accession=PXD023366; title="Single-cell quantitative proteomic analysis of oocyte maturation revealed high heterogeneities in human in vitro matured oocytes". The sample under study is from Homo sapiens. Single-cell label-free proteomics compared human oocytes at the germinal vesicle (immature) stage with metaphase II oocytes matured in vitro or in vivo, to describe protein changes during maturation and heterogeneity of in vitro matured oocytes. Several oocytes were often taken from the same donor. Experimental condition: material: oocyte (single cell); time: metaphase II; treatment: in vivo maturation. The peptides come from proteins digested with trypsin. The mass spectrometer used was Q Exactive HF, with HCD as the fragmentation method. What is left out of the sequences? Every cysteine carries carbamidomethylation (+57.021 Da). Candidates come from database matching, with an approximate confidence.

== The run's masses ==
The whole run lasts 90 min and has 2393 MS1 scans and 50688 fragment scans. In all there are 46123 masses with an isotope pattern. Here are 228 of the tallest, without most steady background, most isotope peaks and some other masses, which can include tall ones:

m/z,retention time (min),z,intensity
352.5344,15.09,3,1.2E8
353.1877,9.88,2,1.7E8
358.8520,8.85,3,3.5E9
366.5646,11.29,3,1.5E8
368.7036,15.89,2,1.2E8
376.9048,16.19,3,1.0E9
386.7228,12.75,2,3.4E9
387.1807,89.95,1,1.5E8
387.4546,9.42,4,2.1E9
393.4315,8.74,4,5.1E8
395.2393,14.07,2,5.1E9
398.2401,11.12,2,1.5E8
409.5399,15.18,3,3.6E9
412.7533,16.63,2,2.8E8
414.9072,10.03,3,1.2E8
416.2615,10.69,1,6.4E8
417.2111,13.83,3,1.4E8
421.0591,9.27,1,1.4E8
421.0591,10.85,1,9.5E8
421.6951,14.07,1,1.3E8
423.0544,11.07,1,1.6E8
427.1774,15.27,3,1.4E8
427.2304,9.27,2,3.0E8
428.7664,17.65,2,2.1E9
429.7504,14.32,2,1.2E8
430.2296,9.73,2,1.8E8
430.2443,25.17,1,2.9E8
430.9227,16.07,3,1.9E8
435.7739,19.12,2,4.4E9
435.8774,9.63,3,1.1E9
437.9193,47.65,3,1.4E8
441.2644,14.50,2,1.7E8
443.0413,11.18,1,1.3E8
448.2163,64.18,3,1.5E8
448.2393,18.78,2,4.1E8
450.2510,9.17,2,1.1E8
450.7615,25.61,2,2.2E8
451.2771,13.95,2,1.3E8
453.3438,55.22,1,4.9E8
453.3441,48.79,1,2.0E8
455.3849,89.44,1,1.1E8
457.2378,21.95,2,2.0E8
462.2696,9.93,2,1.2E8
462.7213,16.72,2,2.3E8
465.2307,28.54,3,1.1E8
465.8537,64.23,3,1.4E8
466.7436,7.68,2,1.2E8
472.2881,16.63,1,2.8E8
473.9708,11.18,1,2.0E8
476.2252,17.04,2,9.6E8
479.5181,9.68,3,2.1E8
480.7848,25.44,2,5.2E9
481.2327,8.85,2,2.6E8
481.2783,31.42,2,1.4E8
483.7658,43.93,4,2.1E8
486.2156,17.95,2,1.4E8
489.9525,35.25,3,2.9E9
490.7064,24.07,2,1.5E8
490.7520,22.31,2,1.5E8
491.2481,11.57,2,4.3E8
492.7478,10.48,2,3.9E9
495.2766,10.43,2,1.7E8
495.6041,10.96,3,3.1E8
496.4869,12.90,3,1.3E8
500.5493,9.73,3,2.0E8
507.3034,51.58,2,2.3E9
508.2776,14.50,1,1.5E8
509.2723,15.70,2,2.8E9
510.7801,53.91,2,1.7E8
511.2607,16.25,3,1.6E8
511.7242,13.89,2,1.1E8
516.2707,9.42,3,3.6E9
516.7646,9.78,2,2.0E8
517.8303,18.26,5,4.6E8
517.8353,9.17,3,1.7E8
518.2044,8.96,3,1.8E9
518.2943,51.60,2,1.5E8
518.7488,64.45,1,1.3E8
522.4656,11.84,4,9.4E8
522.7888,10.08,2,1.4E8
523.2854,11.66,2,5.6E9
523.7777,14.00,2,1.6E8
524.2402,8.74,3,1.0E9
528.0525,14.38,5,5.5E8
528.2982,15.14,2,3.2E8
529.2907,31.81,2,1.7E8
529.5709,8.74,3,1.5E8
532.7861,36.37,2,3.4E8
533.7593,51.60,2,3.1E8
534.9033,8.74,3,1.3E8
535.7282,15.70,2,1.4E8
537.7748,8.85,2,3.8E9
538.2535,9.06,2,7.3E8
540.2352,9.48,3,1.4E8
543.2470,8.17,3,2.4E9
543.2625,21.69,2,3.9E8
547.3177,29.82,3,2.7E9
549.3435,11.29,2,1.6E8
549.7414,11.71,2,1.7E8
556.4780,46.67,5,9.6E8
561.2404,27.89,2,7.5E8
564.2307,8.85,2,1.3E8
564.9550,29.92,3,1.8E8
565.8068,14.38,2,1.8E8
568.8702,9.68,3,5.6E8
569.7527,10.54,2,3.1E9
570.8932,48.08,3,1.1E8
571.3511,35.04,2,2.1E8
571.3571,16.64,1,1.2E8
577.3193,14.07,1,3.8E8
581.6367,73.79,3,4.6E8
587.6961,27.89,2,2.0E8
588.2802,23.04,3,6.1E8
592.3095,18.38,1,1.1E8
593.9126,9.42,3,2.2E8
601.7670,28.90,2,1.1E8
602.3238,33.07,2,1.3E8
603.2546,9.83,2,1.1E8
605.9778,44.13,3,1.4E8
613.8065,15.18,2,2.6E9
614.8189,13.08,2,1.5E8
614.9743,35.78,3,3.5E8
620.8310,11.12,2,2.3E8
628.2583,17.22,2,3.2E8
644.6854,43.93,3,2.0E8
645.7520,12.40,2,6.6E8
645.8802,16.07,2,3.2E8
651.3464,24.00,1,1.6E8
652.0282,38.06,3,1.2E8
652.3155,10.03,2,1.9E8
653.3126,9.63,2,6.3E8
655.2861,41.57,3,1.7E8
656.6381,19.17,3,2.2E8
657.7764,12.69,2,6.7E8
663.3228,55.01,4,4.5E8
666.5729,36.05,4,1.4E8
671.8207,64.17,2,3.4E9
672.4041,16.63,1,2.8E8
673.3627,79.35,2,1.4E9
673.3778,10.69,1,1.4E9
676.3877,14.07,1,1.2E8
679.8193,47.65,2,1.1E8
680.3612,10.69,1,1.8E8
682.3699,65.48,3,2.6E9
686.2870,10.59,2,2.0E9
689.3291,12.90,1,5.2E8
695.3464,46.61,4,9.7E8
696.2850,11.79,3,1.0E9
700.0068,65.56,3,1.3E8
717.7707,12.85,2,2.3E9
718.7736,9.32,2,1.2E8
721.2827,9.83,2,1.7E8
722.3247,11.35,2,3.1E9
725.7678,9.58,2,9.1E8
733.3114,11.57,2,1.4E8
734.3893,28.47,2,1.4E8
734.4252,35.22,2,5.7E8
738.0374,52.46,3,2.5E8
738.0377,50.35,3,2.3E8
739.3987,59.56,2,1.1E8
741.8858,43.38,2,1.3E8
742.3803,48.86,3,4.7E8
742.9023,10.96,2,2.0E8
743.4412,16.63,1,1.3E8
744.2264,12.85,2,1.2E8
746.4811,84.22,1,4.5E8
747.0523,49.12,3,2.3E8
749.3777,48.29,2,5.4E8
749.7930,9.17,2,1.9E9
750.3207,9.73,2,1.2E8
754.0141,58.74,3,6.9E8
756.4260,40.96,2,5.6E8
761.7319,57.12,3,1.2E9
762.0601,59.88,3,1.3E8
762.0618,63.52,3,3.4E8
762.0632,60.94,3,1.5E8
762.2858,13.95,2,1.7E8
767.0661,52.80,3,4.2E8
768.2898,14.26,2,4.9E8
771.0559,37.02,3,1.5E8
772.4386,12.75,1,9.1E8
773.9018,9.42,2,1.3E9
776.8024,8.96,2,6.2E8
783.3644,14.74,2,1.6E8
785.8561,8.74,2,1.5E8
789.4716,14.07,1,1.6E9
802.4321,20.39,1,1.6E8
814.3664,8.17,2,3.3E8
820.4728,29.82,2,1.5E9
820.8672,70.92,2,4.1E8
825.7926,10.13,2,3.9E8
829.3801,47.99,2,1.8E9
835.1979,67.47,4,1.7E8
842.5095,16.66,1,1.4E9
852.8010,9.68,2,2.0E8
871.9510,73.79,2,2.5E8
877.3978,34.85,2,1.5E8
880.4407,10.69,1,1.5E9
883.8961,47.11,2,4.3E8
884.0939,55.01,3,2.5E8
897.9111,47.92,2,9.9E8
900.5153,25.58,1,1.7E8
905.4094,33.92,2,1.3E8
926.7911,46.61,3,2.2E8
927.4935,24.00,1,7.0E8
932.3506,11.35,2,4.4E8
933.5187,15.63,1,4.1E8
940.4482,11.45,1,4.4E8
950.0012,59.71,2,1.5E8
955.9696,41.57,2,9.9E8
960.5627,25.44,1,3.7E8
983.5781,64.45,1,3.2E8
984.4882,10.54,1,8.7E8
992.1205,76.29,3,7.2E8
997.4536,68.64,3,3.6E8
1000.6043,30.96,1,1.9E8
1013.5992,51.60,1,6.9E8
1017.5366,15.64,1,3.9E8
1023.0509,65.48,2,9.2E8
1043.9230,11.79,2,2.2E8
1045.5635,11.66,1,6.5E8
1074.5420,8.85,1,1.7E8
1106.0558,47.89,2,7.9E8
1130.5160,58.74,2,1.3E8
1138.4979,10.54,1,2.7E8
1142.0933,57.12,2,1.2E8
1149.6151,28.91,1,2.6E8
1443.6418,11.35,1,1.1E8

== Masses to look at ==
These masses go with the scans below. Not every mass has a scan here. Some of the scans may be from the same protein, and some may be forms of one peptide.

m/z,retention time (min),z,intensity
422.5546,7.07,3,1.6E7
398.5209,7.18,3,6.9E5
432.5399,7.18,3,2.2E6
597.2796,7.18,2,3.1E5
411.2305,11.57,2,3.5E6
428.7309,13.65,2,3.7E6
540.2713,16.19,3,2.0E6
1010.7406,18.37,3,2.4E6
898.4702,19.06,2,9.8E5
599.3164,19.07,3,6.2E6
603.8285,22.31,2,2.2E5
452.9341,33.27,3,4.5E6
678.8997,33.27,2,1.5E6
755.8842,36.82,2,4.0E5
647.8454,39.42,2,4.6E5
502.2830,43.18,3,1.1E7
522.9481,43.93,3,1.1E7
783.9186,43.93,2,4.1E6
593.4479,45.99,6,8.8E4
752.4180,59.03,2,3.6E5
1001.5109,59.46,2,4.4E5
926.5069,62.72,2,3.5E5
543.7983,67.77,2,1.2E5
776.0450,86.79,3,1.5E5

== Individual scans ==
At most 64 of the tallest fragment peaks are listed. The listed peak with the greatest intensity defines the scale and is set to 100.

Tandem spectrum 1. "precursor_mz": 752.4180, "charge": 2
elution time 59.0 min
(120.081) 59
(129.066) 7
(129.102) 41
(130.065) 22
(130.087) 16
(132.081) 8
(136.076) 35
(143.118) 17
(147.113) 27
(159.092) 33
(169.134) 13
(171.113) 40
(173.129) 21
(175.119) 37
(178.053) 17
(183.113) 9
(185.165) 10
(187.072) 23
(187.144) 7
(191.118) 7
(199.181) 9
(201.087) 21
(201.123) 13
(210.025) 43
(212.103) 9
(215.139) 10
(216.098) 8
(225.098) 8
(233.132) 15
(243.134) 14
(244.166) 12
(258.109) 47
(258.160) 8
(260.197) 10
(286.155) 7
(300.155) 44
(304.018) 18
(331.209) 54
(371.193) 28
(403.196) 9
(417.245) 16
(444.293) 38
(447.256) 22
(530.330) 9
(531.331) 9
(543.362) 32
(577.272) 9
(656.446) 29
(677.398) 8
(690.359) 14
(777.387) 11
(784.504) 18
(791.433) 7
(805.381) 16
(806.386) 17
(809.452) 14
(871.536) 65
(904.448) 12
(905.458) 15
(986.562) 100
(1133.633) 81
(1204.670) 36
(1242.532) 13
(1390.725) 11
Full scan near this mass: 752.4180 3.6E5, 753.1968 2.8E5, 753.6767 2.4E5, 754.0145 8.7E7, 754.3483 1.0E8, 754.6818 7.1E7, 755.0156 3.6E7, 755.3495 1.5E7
Possible identities:
- LGEAFDSQLVIGVR [very likely, 90%]
Peak annotations: 120.081 = immonium F | 143.118 = a2+ | 171.113 = b2+ | 175.119 = y1+ | 187.072 = internal GE | 201.087 = internal EA | 216.098 = internal SQ | 258.109 = internal GEA | 300.155 = b3+ | 331.209 = y3+ | 371.193 = b4+ | 444.293 = y4+ | 543.362 = y5+ | 656.446 = y6+ | 784.504 = y7+ | 871.536 = y8+ | 986.562 = y9+ | 1133.633 = y10+ | 1204.670 = y11+ | 1390.725 = y13+

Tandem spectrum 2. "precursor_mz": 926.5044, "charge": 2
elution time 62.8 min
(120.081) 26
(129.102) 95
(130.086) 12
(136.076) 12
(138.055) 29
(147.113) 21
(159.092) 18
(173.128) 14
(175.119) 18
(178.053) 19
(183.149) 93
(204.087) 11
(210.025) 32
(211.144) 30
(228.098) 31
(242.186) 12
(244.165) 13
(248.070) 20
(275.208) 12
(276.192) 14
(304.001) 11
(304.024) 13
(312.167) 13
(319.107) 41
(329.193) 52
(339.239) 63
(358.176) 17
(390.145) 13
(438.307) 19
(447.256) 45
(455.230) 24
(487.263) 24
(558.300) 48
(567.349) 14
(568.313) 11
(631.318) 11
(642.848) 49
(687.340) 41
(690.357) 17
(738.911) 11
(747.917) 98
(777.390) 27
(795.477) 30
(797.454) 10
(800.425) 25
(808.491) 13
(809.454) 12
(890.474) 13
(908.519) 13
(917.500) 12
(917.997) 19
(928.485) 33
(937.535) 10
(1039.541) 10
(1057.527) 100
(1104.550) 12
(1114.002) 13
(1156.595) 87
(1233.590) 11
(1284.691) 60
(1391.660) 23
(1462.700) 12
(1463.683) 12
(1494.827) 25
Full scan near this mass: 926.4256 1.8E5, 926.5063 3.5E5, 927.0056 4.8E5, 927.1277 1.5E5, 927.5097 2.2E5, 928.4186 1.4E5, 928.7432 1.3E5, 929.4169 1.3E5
Possible identities:
- (pyro)-QFVPIKVEQIEAGTPGR [near certain, 99%]
Peak annotations: 120.081 = immonium F | 175.119 = y1+ | 183.149 = internal PI-CO | 211.144 = internal PI | 242.186 = internal IK | 312.167 = y3-NH3+ | 329.193 = y3+ | 339.239 = internal PIK | 358.176 = b3+ | 438.307 = internal VPIK | 455.230 = b4+ | 487.263 = y5+ | 558.300 = y6+ | 567.349 = internal PIKVE | 568.313 = b5+ | 642.848 = y12++ | 687.340 = y7+ | 738.911 = y14-H2O++ | 747.917 = y14++ | 795.477 = b7+ | 797.454 = y15++ | 800.425 = y8+ | 917.500 = p-H2O++ | 917.997 = p-NH3++ | 928.485 = y9+ | 1057.527 = y10+ | 1156.595 = y11+ | 1284.691 = y12+ | 1494.827 = y14+

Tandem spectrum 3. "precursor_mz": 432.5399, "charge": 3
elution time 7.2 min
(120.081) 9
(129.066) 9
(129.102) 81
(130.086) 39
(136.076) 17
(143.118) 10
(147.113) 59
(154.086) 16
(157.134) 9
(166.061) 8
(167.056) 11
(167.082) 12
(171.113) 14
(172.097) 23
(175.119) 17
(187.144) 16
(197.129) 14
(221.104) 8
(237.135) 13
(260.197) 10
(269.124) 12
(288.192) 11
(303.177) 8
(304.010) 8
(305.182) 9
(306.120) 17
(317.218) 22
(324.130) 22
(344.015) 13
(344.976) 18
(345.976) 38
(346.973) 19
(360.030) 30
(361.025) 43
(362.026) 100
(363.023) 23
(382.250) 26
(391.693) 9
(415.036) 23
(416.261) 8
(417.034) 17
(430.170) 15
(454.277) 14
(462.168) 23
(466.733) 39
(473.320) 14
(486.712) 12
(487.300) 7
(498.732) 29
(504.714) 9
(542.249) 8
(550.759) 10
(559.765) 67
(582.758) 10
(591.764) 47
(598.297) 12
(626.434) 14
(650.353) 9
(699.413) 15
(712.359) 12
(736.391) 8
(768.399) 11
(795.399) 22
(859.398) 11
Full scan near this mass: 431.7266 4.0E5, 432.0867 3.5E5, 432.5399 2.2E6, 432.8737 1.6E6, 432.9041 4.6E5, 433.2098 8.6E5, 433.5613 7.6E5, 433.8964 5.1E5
Possible identities:
- IGEHM(ox)EEHGIK [near certain, 99%]
Peak annotations: 129.102 = y1-H2O+ | 130.086 = y1-NH3+ | 143.118 = a2+ | 147.113 = y1+ | 171.113 = b2+ | 260.197 = y2+ | 306.120 = internal GEH-H2O | 317.218 = y3+ | 324.130 = internal GEH | 454.277 = y4+ | 466.733 = y8-CH4SO++ | 498.732 = y8++ | 559.765 = y10-CH4SO++ | 582.758 = y10-H2O++ | 591.764 = y10++ | 712.359 = y6+ | 795.399 = y7-CH4SO+ | 859.398 = y7+

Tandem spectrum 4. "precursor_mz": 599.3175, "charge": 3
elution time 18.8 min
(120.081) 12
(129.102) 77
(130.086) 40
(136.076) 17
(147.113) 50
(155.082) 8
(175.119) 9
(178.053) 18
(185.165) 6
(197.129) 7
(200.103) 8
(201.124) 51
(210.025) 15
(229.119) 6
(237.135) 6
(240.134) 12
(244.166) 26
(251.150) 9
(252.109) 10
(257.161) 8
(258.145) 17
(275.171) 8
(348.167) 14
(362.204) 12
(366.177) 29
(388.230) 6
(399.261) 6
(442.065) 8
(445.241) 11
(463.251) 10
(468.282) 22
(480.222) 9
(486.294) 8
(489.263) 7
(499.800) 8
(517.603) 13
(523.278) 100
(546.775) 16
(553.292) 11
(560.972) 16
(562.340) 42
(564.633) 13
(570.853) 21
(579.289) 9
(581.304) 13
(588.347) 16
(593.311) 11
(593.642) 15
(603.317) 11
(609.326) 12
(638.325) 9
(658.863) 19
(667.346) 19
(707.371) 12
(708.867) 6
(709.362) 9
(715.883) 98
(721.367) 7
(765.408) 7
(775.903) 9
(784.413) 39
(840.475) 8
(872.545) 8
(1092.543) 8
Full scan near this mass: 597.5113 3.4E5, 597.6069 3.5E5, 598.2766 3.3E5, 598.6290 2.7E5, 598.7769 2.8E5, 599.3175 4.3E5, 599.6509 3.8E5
Possible identities:
- QLTRM(ox)LADFLRCQK [very likely, 90%]
Peak annotations: 120.081 = immonium F | 129.102 = y1-H2O+ | 130.086 = y1-NH3+ | 147.113 = y1+ | 257.161 = y2-H2O+ | 258.145 = y2-NH3+ | 275.171 = y2+ | 546.775 = b9++ | 593.311 = p-H2O+++ | 593.642 = p-H2O+++ 13C | 603.317 = b10++ | 1092.543 = b9+

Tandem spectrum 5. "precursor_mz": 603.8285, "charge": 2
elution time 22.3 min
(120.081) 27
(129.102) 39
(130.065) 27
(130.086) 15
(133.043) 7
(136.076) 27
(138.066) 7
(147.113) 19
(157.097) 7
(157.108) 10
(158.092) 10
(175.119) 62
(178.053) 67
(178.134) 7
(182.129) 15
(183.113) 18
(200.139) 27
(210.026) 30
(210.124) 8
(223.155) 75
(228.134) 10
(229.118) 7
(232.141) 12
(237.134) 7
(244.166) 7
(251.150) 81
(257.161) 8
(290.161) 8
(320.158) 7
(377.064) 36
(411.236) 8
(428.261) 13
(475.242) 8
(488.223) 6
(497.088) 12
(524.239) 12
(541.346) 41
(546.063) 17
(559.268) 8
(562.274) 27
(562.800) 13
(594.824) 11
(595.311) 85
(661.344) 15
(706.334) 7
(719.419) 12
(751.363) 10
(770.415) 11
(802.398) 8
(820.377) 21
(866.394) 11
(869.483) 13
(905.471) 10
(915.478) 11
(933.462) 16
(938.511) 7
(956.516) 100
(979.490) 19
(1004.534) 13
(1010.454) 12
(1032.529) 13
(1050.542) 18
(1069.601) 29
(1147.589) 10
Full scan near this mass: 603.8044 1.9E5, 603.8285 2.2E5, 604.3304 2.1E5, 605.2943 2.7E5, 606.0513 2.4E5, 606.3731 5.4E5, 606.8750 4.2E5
Possible identities:
- RAMEAFNLVR [near certain, 99%]
Peak annotations: 120.081 = immonium F | 157.108 = y1-H2O+ | 158.092 = y1-NH3+ | 175.119 = y1+ | 257.161 = y2-NH3+ | 559.268 = b5+ | 594.824 = p-H2O++ | 595.311 = p-NH3++ | 706.334 = b6+ | 719.419 = y6+ | 820.377 = b7+ | 905.471 = a8+ | 933.462 = b8+ | 1004.534 = a9+ | 1032.529 = b9+ | 1050.542 = y9+

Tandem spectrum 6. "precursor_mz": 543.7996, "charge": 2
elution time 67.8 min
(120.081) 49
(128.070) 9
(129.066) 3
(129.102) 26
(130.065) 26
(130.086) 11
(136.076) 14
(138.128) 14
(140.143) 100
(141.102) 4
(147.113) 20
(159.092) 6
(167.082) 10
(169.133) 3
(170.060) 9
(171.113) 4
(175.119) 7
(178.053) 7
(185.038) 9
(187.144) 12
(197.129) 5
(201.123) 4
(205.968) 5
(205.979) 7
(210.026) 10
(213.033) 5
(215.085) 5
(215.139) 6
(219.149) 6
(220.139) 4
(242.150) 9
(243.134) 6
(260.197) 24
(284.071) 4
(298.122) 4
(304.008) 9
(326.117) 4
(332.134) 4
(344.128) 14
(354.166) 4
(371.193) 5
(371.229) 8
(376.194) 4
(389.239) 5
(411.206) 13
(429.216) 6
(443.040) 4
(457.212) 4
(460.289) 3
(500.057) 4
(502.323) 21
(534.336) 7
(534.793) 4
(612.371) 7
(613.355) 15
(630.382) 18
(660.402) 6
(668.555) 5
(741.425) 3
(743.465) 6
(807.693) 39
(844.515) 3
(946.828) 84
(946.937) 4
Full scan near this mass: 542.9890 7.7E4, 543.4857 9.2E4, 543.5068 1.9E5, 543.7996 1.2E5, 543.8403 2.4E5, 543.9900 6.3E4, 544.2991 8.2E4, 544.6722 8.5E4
Possible identities:
- (pyro)-QMTLQLELK [near certain, 99%]
Peak annotations: 129.102 = y1-H2O+ | 130.086 = y1-NH3+ | 147.113 = y1+ | 215.085 = a2+ | 260.197 = y2+ | 326.117 = b3-H2O+ | 344.128 = b3+ | 371.193 = internal QLE | 371.229 = y3-H2O+ | 389.239 = y3+ | 429.216 = a4+ | 457.212 = b4+ | 502.323 = y4+ | 534.793 = p-H2O++ | 612.371 = y5-H2O+ | 613.355 = y5-NH3+ | 630.382 = y5+ | 743.465 = y6+ | 844.515 = y7+

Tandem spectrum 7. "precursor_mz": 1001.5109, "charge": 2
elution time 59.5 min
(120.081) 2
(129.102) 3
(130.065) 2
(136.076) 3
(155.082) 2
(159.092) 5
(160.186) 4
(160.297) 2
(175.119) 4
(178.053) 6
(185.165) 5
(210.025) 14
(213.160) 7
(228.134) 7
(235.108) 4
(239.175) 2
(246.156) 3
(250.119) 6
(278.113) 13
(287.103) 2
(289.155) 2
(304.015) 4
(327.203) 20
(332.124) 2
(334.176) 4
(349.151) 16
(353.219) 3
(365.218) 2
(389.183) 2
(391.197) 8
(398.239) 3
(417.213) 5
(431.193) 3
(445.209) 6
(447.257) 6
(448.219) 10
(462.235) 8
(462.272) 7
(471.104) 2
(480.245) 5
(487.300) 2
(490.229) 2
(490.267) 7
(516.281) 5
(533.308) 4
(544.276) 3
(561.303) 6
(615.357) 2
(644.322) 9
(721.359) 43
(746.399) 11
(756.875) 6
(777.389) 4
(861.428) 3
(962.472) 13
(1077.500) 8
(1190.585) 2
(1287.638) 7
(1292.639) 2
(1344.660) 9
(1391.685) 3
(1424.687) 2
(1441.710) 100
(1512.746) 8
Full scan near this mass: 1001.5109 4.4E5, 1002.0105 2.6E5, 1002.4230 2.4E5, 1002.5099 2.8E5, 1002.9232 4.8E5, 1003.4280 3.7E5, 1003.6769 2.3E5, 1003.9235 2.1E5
Possible identities:
- VLNYAPGPLDTDMQQLAR [near certain, 99%]
Peak annotations: 136.076 = immonium Y | 155.082 = internal PG | 175.119 = y1+ | 185.165 = a2+ | 213.160 = b2+ | 228.134 = internal LN | 235.108 = internal YA | 246.156 = y2+ | 250.119 = internal NY-CO | 278.113 = internal NY | 327.203 = b3+ | 349.151 = internal NYA | 365.218 = internal PGPL | 389.183 = internal YAPG | 391.197 = internal LNY | 462.235 = internal LNYA | 462.272 = a4+ | 480.245 = internal PGPLD | 487.300 = y4+ | 490.267 = b4+ | 533.308 = a5+ | 544.276 = b5-NH3+ | 561.303 = b5+ | 615.357 = y5+ | 644.322 = y11++ | 721.359 = y13++ | 746.399 = y6+ | 756.875 = y14++ | 861.428 = y7+ | 962.472 = y8+ | 1077.500 = y9+ | 1190.585 = y10+ | 1287.638 = y11+ | 1344.660 = y12+ | 1424.687 = y13-NH3+ | 1441.710 = y13+ | 1512.746 = y14+

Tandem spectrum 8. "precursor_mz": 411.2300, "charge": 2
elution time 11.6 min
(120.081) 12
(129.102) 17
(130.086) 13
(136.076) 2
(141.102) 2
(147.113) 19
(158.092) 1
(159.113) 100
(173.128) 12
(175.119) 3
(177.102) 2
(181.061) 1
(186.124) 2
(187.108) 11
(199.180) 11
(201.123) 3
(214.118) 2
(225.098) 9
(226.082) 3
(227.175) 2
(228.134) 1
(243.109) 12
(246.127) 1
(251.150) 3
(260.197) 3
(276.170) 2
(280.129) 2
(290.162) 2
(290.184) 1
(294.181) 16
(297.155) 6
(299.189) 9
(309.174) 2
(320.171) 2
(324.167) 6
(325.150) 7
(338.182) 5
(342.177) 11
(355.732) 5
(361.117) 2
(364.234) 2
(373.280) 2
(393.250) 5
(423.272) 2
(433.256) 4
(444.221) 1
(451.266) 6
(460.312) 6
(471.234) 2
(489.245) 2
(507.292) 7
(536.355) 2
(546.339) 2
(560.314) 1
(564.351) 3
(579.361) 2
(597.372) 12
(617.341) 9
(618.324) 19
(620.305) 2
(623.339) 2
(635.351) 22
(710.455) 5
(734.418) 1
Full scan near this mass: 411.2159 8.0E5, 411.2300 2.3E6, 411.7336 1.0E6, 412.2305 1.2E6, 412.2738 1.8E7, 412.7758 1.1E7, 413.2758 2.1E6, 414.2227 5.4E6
Possible identities:
- SVQNVFK [near certain, 99%]
Peak annotations: 120.081 = immonium F | 129.102 = y1-H2O+ | 130.086 = y1-NH3+ | 147.113 = y1+ | 159.113 = a2+ | 186.124 = internal NV-CO | 187.108 = b2+ | 214.118 = internal NV | 228.134 = internal VQ | 243.109 = internal QN | 276.170 = y2-H2O+ | 294.181 = y2+ | 297.155 = b3-H2O+ | 342.177 = internal VQN | 393.250 = y3+ | 489.245 = internal QNVF | 507.292 = y4+ | 618.324 = y5-NH3+ | 635.351 = y5+ | 734.418 = y6+

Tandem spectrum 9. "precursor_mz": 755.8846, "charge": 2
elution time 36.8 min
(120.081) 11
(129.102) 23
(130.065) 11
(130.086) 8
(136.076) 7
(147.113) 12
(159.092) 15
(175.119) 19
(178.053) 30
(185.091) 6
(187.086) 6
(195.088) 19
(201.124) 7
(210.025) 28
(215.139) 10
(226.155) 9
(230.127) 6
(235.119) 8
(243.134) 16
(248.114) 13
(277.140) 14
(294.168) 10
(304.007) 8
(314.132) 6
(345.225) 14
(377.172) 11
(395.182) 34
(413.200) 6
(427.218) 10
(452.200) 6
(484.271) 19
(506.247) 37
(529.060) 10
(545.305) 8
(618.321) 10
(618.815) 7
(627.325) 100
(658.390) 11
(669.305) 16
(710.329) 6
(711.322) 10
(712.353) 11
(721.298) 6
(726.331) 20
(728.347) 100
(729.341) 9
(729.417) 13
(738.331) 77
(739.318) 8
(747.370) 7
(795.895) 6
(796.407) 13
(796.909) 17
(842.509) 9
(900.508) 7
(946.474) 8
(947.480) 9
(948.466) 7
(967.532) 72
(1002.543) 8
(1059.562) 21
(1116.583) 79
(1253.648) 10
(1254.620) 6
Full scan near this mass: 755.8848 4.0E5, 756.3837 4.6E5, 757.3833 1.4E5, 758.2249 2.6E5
Possible identities:
- AWHGGCLALAELGR [near certain, 99%]
Peak annotations: 159.092 = immonium W | 175.119 = y1+ | 230.127 = a2+ | 345.225 = y3+ | 377.172 = b3-H2O+ | 395.182 = b3+ | 452.200 = b4+ | 545.305 = y5+ | 618.321 = y12-H2O++ | 618.815 = y12-NH3++ | 627.325 = y12++ | 658.390 = y6+ | 747.370 = p-NH3++ | 842.509 = y8+ | 1002.543 = y9+ | 1059.562 = y10+ | 1116.583 = y11+ | 1253.648 = y12+

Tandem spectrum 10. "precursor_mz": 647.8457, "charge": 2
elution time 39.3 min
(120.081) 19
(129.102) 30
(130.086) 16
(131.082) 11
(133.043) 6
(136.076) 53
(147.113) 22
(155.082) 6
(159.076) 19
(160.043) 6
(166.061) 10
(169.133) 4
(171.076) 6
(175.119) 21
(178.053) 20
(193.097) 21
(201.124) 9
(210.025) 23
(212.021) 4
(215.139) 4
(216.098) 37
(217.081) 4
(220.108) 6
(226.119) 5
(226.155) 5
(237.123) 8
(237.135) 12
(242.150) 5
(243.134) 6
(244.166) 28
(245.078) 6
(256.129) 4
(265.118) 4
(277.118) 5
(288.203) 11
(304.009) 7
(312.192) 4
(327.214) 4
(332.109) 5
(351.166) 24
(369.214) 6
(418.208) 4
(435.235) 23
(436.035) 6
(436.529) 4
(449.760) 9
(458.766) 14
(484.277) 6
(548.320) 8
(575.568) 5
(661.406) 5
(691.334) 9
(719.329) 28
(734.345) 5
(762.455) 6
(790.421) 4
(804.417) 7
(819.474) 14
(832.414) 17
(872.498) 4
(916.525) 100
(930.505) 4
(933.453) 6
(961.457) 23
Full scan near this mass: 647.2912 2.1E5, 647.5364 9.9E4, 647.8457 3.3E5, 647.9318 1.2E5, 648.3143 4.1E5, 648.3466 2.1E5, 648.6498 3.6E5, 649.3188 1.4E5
Possible identities:
- SAGYPGTLIPYR [near certain, 99%]
Peak annotations: 131.082 = a2+ | 136.076 = immonium Y | 159.076 = b2+ | 175.119 = y1+ | 216.098 = b3+ | 256.129 = internal PGT | 369.214 = internal PGTL | 418.208 = y3-NH3+ | 435.235 = y3+ | 449.760 = y8-H2O++ | 458.766 = y8++ | 548.320 = y4+ | 661.406 = y5+ | 762.455 = y6+ | 819.474 = y7+ | 916.525 = y8+

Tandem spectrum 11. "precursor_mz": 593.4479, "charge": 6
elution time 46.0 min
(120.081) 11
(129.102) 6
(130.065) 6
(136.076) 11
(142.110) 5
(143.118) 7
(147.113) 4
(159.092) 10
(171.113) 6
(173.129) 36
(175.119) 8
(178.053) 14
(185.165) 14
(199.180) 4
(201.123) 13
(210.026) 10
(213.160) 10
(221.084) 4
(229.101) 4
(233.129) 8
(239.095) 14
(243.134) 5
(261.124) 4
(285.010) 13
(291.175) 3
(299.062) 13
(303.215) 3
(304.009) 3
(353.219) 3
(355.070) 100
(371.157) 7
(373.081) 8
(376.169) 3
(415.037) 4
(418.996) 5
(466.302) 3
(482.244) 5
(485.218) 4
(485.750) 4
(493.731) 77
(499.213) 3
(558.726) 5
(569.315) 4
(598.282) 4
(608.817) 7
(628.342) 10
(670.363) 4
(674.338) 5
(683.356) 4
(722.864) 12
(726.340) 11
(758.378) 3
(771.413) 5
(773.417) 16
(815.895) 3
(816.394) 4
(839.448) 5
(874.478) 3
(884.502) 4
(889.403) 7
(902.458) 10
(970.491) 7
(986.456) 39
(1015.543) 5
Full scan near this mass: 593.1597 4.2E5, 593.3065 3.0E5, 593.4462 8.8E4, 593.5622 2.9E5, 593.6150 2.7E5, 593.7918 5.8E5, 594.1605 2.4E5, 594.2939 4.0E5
Possible identities:
- KEDEHSSTSDYSLICWHHICSVLTTSGHLR [toss-up, 60%]
Peak annotations: 136.076 = immonium Y | 159.092 = immonium W | 175.119 = y1+ | 558.726 = b10++ | 569.315 = y5+ | 670.363 = y6+ | 771.413 = y7+ | 884.502 = y8+ | 902.458 = y15++

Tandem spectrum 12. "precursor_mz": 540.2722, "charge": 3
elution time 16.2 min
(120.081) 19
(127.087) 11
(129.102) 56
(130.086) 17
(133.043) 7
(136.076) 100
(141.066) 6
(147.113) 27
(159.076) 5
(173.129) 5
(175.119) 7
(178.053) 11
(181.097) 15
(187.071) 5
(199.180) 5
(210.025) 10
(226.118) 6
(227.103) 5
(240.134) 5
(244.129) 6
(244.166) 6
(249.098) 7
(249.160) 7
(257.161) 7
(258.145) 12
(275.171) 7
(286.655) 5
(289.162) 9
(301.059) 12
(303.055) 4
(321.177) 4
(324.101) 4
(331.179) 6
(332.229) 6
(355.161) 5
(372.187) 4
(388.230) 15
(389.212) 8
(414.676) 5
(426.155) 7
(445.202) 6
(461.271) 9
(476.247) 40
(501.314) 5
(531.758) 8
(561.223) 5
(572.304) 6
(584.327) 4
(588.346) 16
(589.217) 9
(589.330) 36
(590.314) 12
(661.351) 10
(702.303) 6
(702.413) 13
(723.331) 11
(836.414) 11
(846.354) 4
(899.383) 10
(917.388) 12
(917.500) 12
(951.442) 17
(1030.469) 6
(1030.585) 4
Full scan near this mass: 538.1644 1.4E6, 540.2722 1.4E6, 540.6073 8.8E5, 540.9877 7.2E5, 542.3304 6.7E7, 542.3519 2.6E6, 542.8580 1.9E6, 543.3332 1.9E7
Possible identities:
- YCQHLGSALLSNQK [near certain, 99%]
Peak annotations: 129.102 = y1-H2O+ | 130.086 = y1-NH3+ | 133.043 = immonium C(cam) | 136.076 = immonium Y | 141.066 = internal SA-H2O | 147.113 = y1+ | 159.076 = internal SA | 257.161 = y2-H2O+ | 258.145 = y2-NH3+ | 275.171 = y2+ | 286.655 = y5-NH3++ | 324.101 = b2+ | 372.187 = y3-NH3+ | 389.212 = y3+ | 414.676 = b7-H2O++ | 426.155 = internal CQH | 476.247 = y4+ | 561.223 = a4+ | 572.304 = y5-NH3+ | 584.327 = y11++ | 589.217 = b4+ | 589.330 = y5+ | 702.303 = b5+ | 702.413 = y6+ | 846.354 = b7+ | 899.383 = b8-H2O+ | 917.388 = b8+ | 917.500 = y9+ | 1030.469 = b9+ | 1030.585 = y10+

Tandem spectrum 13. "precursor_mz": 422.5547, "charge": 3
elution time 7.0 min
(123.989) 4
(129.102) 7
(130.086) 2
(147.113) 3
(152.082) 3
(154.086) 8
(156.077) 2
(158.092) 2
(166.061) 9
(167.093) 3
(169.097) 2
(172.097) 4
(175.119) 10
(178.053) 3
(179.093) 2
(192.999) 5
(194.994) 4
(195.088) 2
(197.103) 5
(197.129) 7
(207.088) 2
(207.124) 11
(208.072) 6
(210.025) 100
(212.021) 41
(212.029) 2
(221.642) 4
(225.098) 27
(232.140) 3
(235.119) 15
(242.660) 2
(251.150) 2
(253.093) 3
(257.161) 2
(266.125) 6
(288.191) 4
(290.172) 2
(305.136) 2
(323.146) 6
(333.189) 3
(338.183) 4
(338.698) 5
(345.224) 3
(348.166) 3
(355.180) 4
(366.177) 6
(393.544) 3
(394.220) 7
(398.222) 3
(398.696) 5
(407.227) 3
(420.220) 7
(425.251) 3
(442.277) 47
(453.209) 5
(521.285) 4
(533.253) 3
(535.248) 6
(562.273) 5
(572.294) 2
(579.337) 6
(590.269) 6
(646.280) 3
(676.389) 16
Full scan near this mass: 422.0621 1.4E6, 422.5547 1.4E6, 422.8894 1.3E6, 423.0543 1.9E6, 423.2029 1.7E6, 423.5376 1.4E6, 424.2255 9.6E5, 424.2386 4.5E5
Possible identities:
- SHLDHPHPAVR [near certain, 99%]
Peak annotations: 158.092 = y1-NH3+ | 175.119 = y1+ | 197.103 = a2+ | 207.088 = b2-H2O+ | 221.642 = y4++ | 225.098 = b2+ | 257.161 = y2-NH3+ | 290.172 = y5++ | 338.183 = b3+ | 338.698 = y6++ | 345.224 = y3+ | 366.177 = internal HLD | 393.544 = y10+++ | 407.227 = y7++ | 425.251 = y4-NH3+ | 442.277 = y4+ | 453.209 = b4+ | 521.285 = y9++ | 562.273 = a5+ | 579.337 = y5+ | 590.269 = b5+ | 676.389 = y6+

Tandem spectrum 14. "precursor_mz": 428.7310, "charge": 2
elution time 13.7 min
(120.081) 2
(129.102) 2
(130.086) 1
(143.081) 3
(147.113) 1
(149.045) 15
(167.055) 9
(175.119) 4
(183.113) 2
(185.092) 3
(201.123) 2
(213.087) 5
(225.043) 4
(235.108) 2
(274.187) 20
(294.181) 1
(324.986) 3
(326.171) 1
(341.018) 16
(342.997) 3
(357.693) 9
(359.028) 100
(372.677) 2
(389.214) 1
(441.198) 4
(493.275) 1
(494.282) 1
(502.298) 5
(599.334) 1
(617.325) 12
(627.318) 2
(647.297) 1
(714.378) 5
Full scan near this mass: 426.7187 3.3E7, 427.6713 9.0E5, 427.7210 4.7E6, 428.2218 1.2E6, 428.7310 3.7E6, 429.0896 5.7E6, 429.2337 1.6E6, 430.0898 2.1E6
Possible identities:
- AAPDLDVR [near certain, 99%]
Peak annotations: 143.081 = b2+ | 175.119 = y1+ | 274.187 = y2+ | 326.171 = internal PDL | 357.693 = y6++ | 389.214 = y3+ | 441.198 = internal PDLD | 502.298 = y4+ | 617.325 = y5+ | 714.378 = y6+

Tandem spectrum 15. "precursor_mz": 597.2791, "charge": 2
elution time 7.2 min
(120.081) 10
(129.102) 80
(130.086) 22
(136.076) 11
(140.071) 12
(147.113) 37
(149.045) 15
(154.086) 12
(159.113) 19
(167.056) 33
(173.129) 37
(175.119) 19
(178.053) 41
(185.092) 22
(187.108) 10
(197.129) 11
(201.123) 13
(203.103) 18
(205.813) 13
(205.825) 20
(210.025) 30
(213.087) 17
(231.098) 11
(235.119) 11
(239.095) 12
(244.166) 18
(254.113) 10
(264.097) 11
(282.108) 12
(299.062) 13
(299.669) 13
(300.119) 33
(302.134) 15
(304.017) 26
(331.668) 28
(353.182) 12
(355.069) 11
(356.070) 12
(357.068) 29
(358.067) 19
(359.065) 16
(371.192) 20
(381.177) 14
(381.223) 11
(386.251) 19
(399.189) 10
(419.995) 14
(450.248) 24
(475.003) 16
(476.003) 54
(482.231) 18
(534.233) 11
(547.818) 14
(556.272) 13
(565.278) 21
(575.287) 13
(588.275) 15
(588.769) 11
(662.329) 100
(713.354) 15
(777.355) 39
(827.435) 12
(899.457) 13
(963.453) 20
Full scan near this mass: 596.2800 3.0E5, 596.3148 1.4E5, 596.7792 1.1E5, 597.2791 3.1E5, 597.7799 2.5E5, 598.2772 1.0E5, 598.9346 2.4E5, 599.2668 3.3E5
Possible identities:
- ETSVDPDM(ox)RK [near certain, 99%]
Peak annotations: 129.102 = y1-H2O+ | 130.086 = y1-NH3+ | 147.113 = y1+ | 203.103 = a2+ | 213.087 = b2-H2O+ | 231.098 = b2+ | 299.669 = y5-CH4SO++ | 300.119 = b3-H2O+ | 302.134 = internal SVD | 331.668 = y5++ | 386.251 = y3-CH4SO+ | 399.189 = b4-H2O+ | 450.248 = y3+ | 482.231 = y8++ | 565.278 = y4+ | 588.275 = p-H2O++ | 588.769 = p-NH3++ | 662.329 = y5+ | 713.354 = y6-CH4SO+ | 777.355 = y6+ | 899.457 = y8-CH4SO+ | 963.453 = y8+

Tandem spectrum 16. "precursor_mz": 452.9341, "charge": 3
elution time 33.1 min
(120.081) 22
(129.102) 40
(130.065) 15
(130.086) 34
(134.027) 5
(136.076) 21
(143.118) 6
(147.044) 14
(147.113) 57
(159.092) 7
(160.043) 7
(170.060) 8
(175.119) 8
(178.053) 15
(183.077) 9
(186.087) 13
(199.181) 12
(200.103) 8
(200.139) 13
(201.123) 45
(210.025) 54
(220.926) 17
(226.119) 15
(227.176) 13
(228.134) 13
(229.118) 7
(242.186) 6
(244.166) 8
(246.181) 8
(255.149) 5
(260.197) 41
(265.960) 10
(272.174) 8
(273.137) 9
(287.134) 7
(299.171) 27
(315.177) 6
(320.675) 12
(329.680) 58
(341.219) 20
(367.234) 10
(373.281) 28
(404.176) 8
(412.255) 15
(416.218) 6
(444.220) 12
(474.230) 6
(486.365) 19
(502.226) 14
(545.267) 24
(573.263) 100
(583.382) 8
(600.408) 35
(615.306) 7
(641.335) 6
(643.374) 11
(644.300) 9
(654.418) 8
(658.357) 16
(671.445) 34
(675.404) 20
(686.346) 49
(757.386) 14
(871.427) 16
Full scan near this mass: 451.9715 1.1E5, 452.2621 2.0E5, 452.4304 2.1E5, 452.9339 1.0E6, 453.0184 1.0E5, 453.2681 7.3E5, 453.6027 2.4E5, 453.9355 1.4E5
Possible identities:
- ASREELANLLIK [near certain, 99%]
Peak annotations: 129.102 = y1-H2O+ | 130.086 = y1-NH3+ | 147.113 = y1+ | 186.087 = internal AN | 199.181 = internal LL-CO | 200.139 = internal NL-CO | 227.176 = internal LL | 228.134 = internal NL | 242.186 = y2-H2O+ | 260.197 = y2+ | 287.134 = b5++ | 299.171 = internal LAN | 315.177 = b3+ | 341.219 = internal NLL | 373.281 = y3+ | 412.255 = internal LANL | 444.220 = b4+ | 486.365 = y4+ | 502.226 = internal SREE | 545.267 = a5+ | 573.263 = b5+ | 583.382 = y5-NH3+ | 600.408 = y5+ | 643.374 = y11++ | 654.418 = y6-NH3+ | 671.445 = y6+ | 686.346 = b6+ | 757.386 = b7+ | 871.427 = b8+

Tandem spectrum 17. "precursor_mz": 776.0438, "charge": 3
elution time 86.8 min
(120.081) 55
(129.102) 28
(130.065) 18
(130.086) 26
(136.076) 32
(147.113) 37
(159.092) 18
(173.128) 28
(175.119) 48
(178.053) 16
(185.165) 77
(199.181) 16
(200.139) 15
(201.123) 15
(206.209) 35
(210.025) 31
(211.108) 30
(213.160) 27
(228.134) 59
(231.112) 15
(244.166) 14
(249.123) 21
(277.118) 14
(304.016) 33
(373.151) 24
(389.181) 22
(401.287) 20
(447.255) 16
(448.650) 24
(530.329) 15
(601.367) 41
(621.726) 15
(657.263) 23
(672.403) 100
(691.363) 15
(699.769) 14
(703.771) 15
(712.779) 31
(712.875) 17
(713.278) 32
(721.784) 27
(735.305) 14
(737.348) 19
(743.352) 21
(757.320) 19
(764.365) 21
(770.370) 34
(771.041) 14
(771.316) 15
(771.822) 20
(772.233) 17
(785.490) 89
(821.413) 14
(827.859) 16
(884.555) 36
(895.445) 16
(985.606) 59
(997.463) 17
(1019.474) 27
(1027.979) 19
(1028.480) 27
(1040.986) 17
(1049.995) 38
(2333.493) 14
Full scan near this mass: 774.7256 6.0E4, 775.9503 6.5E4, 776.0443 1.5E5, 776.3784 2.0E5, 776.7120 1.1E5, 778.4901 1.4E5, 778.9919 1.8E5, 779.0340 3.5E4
Possible identities:
- VQDDEVGDGTTSVTVLAAELLR, carrying a calcium ion in place of two protons (+37.947 Da) at an undetermined site [toss-up, 40%]
Peak annotations: 175.119 = y1+ | 200.139 = a2+ | 211.108 = b2-NH3+ | 228.134 = b2+ | 401.287 = y3+ | 530.329 = y4+ | 601.367 = y5+ | 672.403 = y6+ | 770.370 = p-NH3+++ | 785.490 = y7+ | 884.555 = y8+ | 985.606 = y9+ | 1040.986 = y20-H2O++ | 1049.995 = y20++

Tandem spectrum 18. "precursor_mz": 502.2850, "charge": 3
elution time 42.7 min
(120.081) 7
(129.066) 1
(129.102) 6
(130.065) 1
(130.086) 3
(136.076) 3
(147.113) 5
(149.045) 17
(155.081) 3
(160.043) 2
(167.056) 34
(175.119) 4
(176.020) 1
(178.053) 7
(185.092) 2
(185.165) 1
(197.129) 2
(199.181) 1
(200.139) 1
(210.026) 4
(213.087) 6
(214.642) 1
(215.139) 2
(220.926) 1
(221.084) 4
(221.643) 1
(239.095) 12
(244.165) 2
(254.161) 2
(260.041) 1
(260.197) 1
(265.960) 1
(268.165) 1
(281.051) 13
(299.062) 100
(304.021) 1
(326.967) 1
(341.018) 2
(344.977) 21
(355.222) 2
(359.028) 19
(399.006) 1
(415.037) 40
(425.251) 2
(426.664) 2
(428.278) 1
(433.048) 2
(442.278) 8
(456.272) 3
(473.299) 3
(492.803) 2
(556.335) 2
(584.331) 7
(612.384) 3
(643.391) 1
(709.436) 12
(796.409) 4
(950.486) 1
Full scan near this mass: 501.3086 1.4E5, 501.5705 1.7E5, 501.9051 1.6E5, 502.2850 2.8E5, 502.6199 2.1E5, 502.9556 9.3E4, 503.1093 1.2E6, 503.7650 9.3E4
Possible identities:
- RWLQPDPGLPGLR [very likely, 90%]
Peak annotations: 175.119 = y1+ | 221.643 = y4++ | 355.222 = y7++ | 425.251 = y4-NH3+ | 428.278 = a3+ | 442.278 = y4+ | 456.272 = b3+ | 556.335 = a4+ | 584.331 = b4+ | 612.384 = y6+ | 709.436 = y7+ | 796.409 = b6+ | 950.486 = b8+

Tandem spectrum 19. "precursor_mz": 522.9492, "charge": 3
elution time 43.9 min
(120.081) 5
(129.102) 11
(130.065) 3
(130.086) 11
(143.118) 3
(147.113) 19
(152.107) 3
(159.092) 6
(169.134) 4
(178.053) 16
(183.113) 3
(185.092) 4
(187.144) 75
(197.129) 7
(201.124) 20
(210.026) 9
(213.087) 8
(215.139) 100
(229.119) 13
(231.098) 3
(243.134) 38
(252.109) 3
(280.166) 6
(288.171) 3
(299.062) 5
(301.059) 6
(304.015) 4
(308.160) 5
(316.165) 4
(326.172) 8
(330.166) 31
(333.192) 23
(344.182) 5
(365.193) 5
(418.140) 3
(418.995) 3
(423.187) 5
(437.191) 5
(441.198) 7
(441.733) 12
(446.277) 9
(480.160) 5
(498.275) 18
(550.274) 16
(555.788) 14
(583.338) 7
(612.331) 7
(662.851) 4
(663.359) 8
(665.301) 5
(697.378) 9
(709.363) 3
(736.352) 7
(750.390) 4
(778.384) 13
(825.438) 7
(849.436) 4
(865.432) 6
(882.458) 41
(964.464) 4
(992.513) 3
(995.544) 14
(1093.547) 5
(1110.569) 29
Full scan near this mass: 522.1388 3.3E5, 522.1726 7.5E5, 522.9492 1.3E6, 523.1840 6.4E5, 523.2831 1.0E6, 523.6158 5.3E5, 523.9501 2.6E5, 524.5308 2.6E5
Possible identities:
- LETLDLGQNHLWK [near certain, 99%]
Peak annotations: 129.102 = y1-H2O+ | 130.086 = y1-NH3+ | 147.113 = y1+ | 159.092 = immonium W | 201.124 = internal LD-CO | 213.087 = internal ET-H2O | 215.139 = a2+ | 229.119 = internal LD | 231.098 = internal ET | 243.134 = b2+ | 252.109 = internal NH | 316.165 = y2-NH3+ | 326.172 = b3-H2O+ | 330.166 = internal TLD | 333.192 = y2+ | 344.182 = b3+ | 365.193 = internal NHL | 437.191 = internal GQNH | 441.733 = y7++ | 446.277 = y3+ | 498.275 = y8++ | 555.788 = y9++ | 583.338 = y4+ | 612.331 = y10++ | 662.851 = y11++ | 697.378 = y5+ | 825.438 = y6+ | 865.432 = y7-NH3+ | 882.458 = y7+ | 995.544 = y8+ | 1093.547 = y9-NH3+ | 1110.569 = y9+

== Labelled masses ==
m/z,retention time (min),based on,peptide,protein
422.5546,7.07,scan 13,SHLDHPHPAVR,NLRP4
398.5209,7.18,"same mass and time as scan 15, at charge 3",ETSVDPDM(ox)RK,SPR
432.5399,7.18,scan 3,IGEHM(ox)EEHGIK,TXNRD1
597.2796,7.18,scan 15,ETSVDPDM(ox)RK,SPR
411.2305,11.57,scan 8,SVQNVFK,NLRP4
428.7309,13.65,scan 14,AAPDLDVR,OXT
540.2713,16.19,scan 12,YCQHLGSALLSNQK,NLRP7
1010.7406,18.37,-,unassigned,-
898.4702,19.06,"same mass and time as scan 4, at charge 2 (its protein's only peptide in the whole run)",QLTRM(ox)LADFLRCQK,RPRD1A (rests on one peptide)
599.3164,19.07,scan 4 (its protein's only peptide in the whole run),QLTRM(ox)LADFLRCQK,RPRD1A (rests on one peptide)
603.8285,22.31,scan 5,RAMEAFNLVR,NLRP4
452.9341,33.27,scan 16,ASREELANLLIK,NLRP4
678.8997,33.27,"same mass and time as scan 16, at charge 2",ASREELANLLIK,NLRP4
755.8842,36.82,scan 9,AWHGGCLALAELGR,TBCD
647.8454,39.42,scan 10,SAGYPGTLIPYR,DHRS11
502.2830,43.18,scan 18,RWLQPDPGLPGLR,ZP1
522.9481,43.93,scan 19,LETLDLGQNHLWK,NLRP7
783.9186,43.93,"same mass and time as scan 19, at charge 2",LETLDLGQNHLWK,NLRP7
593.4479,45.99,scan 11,KEDEHSSTSDYSLICWHHICSVLTTSGHLR (uncertain),"NLRP4, if the peptide is right"
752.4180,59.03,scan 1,LGEAFDSQLVIGVR,CUL5
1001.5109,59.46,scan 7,VLNYAPGPLDTDMQQLAR,SPR
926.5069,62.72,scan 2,(pyro)-QFVPIKVEQIEAGTPGR,TXNRD1
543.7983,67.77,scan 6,(pyro)-QMTLQLELK,NLRP4
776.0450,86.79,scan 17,"VQDDEVGDGTTSVTVLAAELLR, carrying a calcium ion in place of two protons (+37.947 Da) at an undetermined site (only a guess)","CCT2, if the peptide is right"

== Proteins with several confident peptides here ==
- Scans 2 and 3: 2 peptides of Thioredoxin reductase 1, cytoplasmic (TXNRD1, Q16881). These scans cover residues 386-396 and 400-416 of its 649 residues.
- Scans 5, 6, 8, 13 and 16: 5 peptides of NACHT, LRR and PYD domains-containing protein 4 (NLRP4, Q96MN2). These scans cover residues 32-40, 50-61, 320-329, 468-478 and 605-611 of its 994 residues. Scan 11 may belong here too.
- Scans 7 and 15: 2 peptides of Sepiapterin reductase (SPR, P35270). These scans cover residues 193-220 of its 261 residues.
- Scans 12 and 19: 2 peptides of Isoform 2 of NACHT, LRR and PYD domains-containing protein 7 (NLRP7, Q8WX94-2). These scans cover residues 919-945 of its 1009 residues.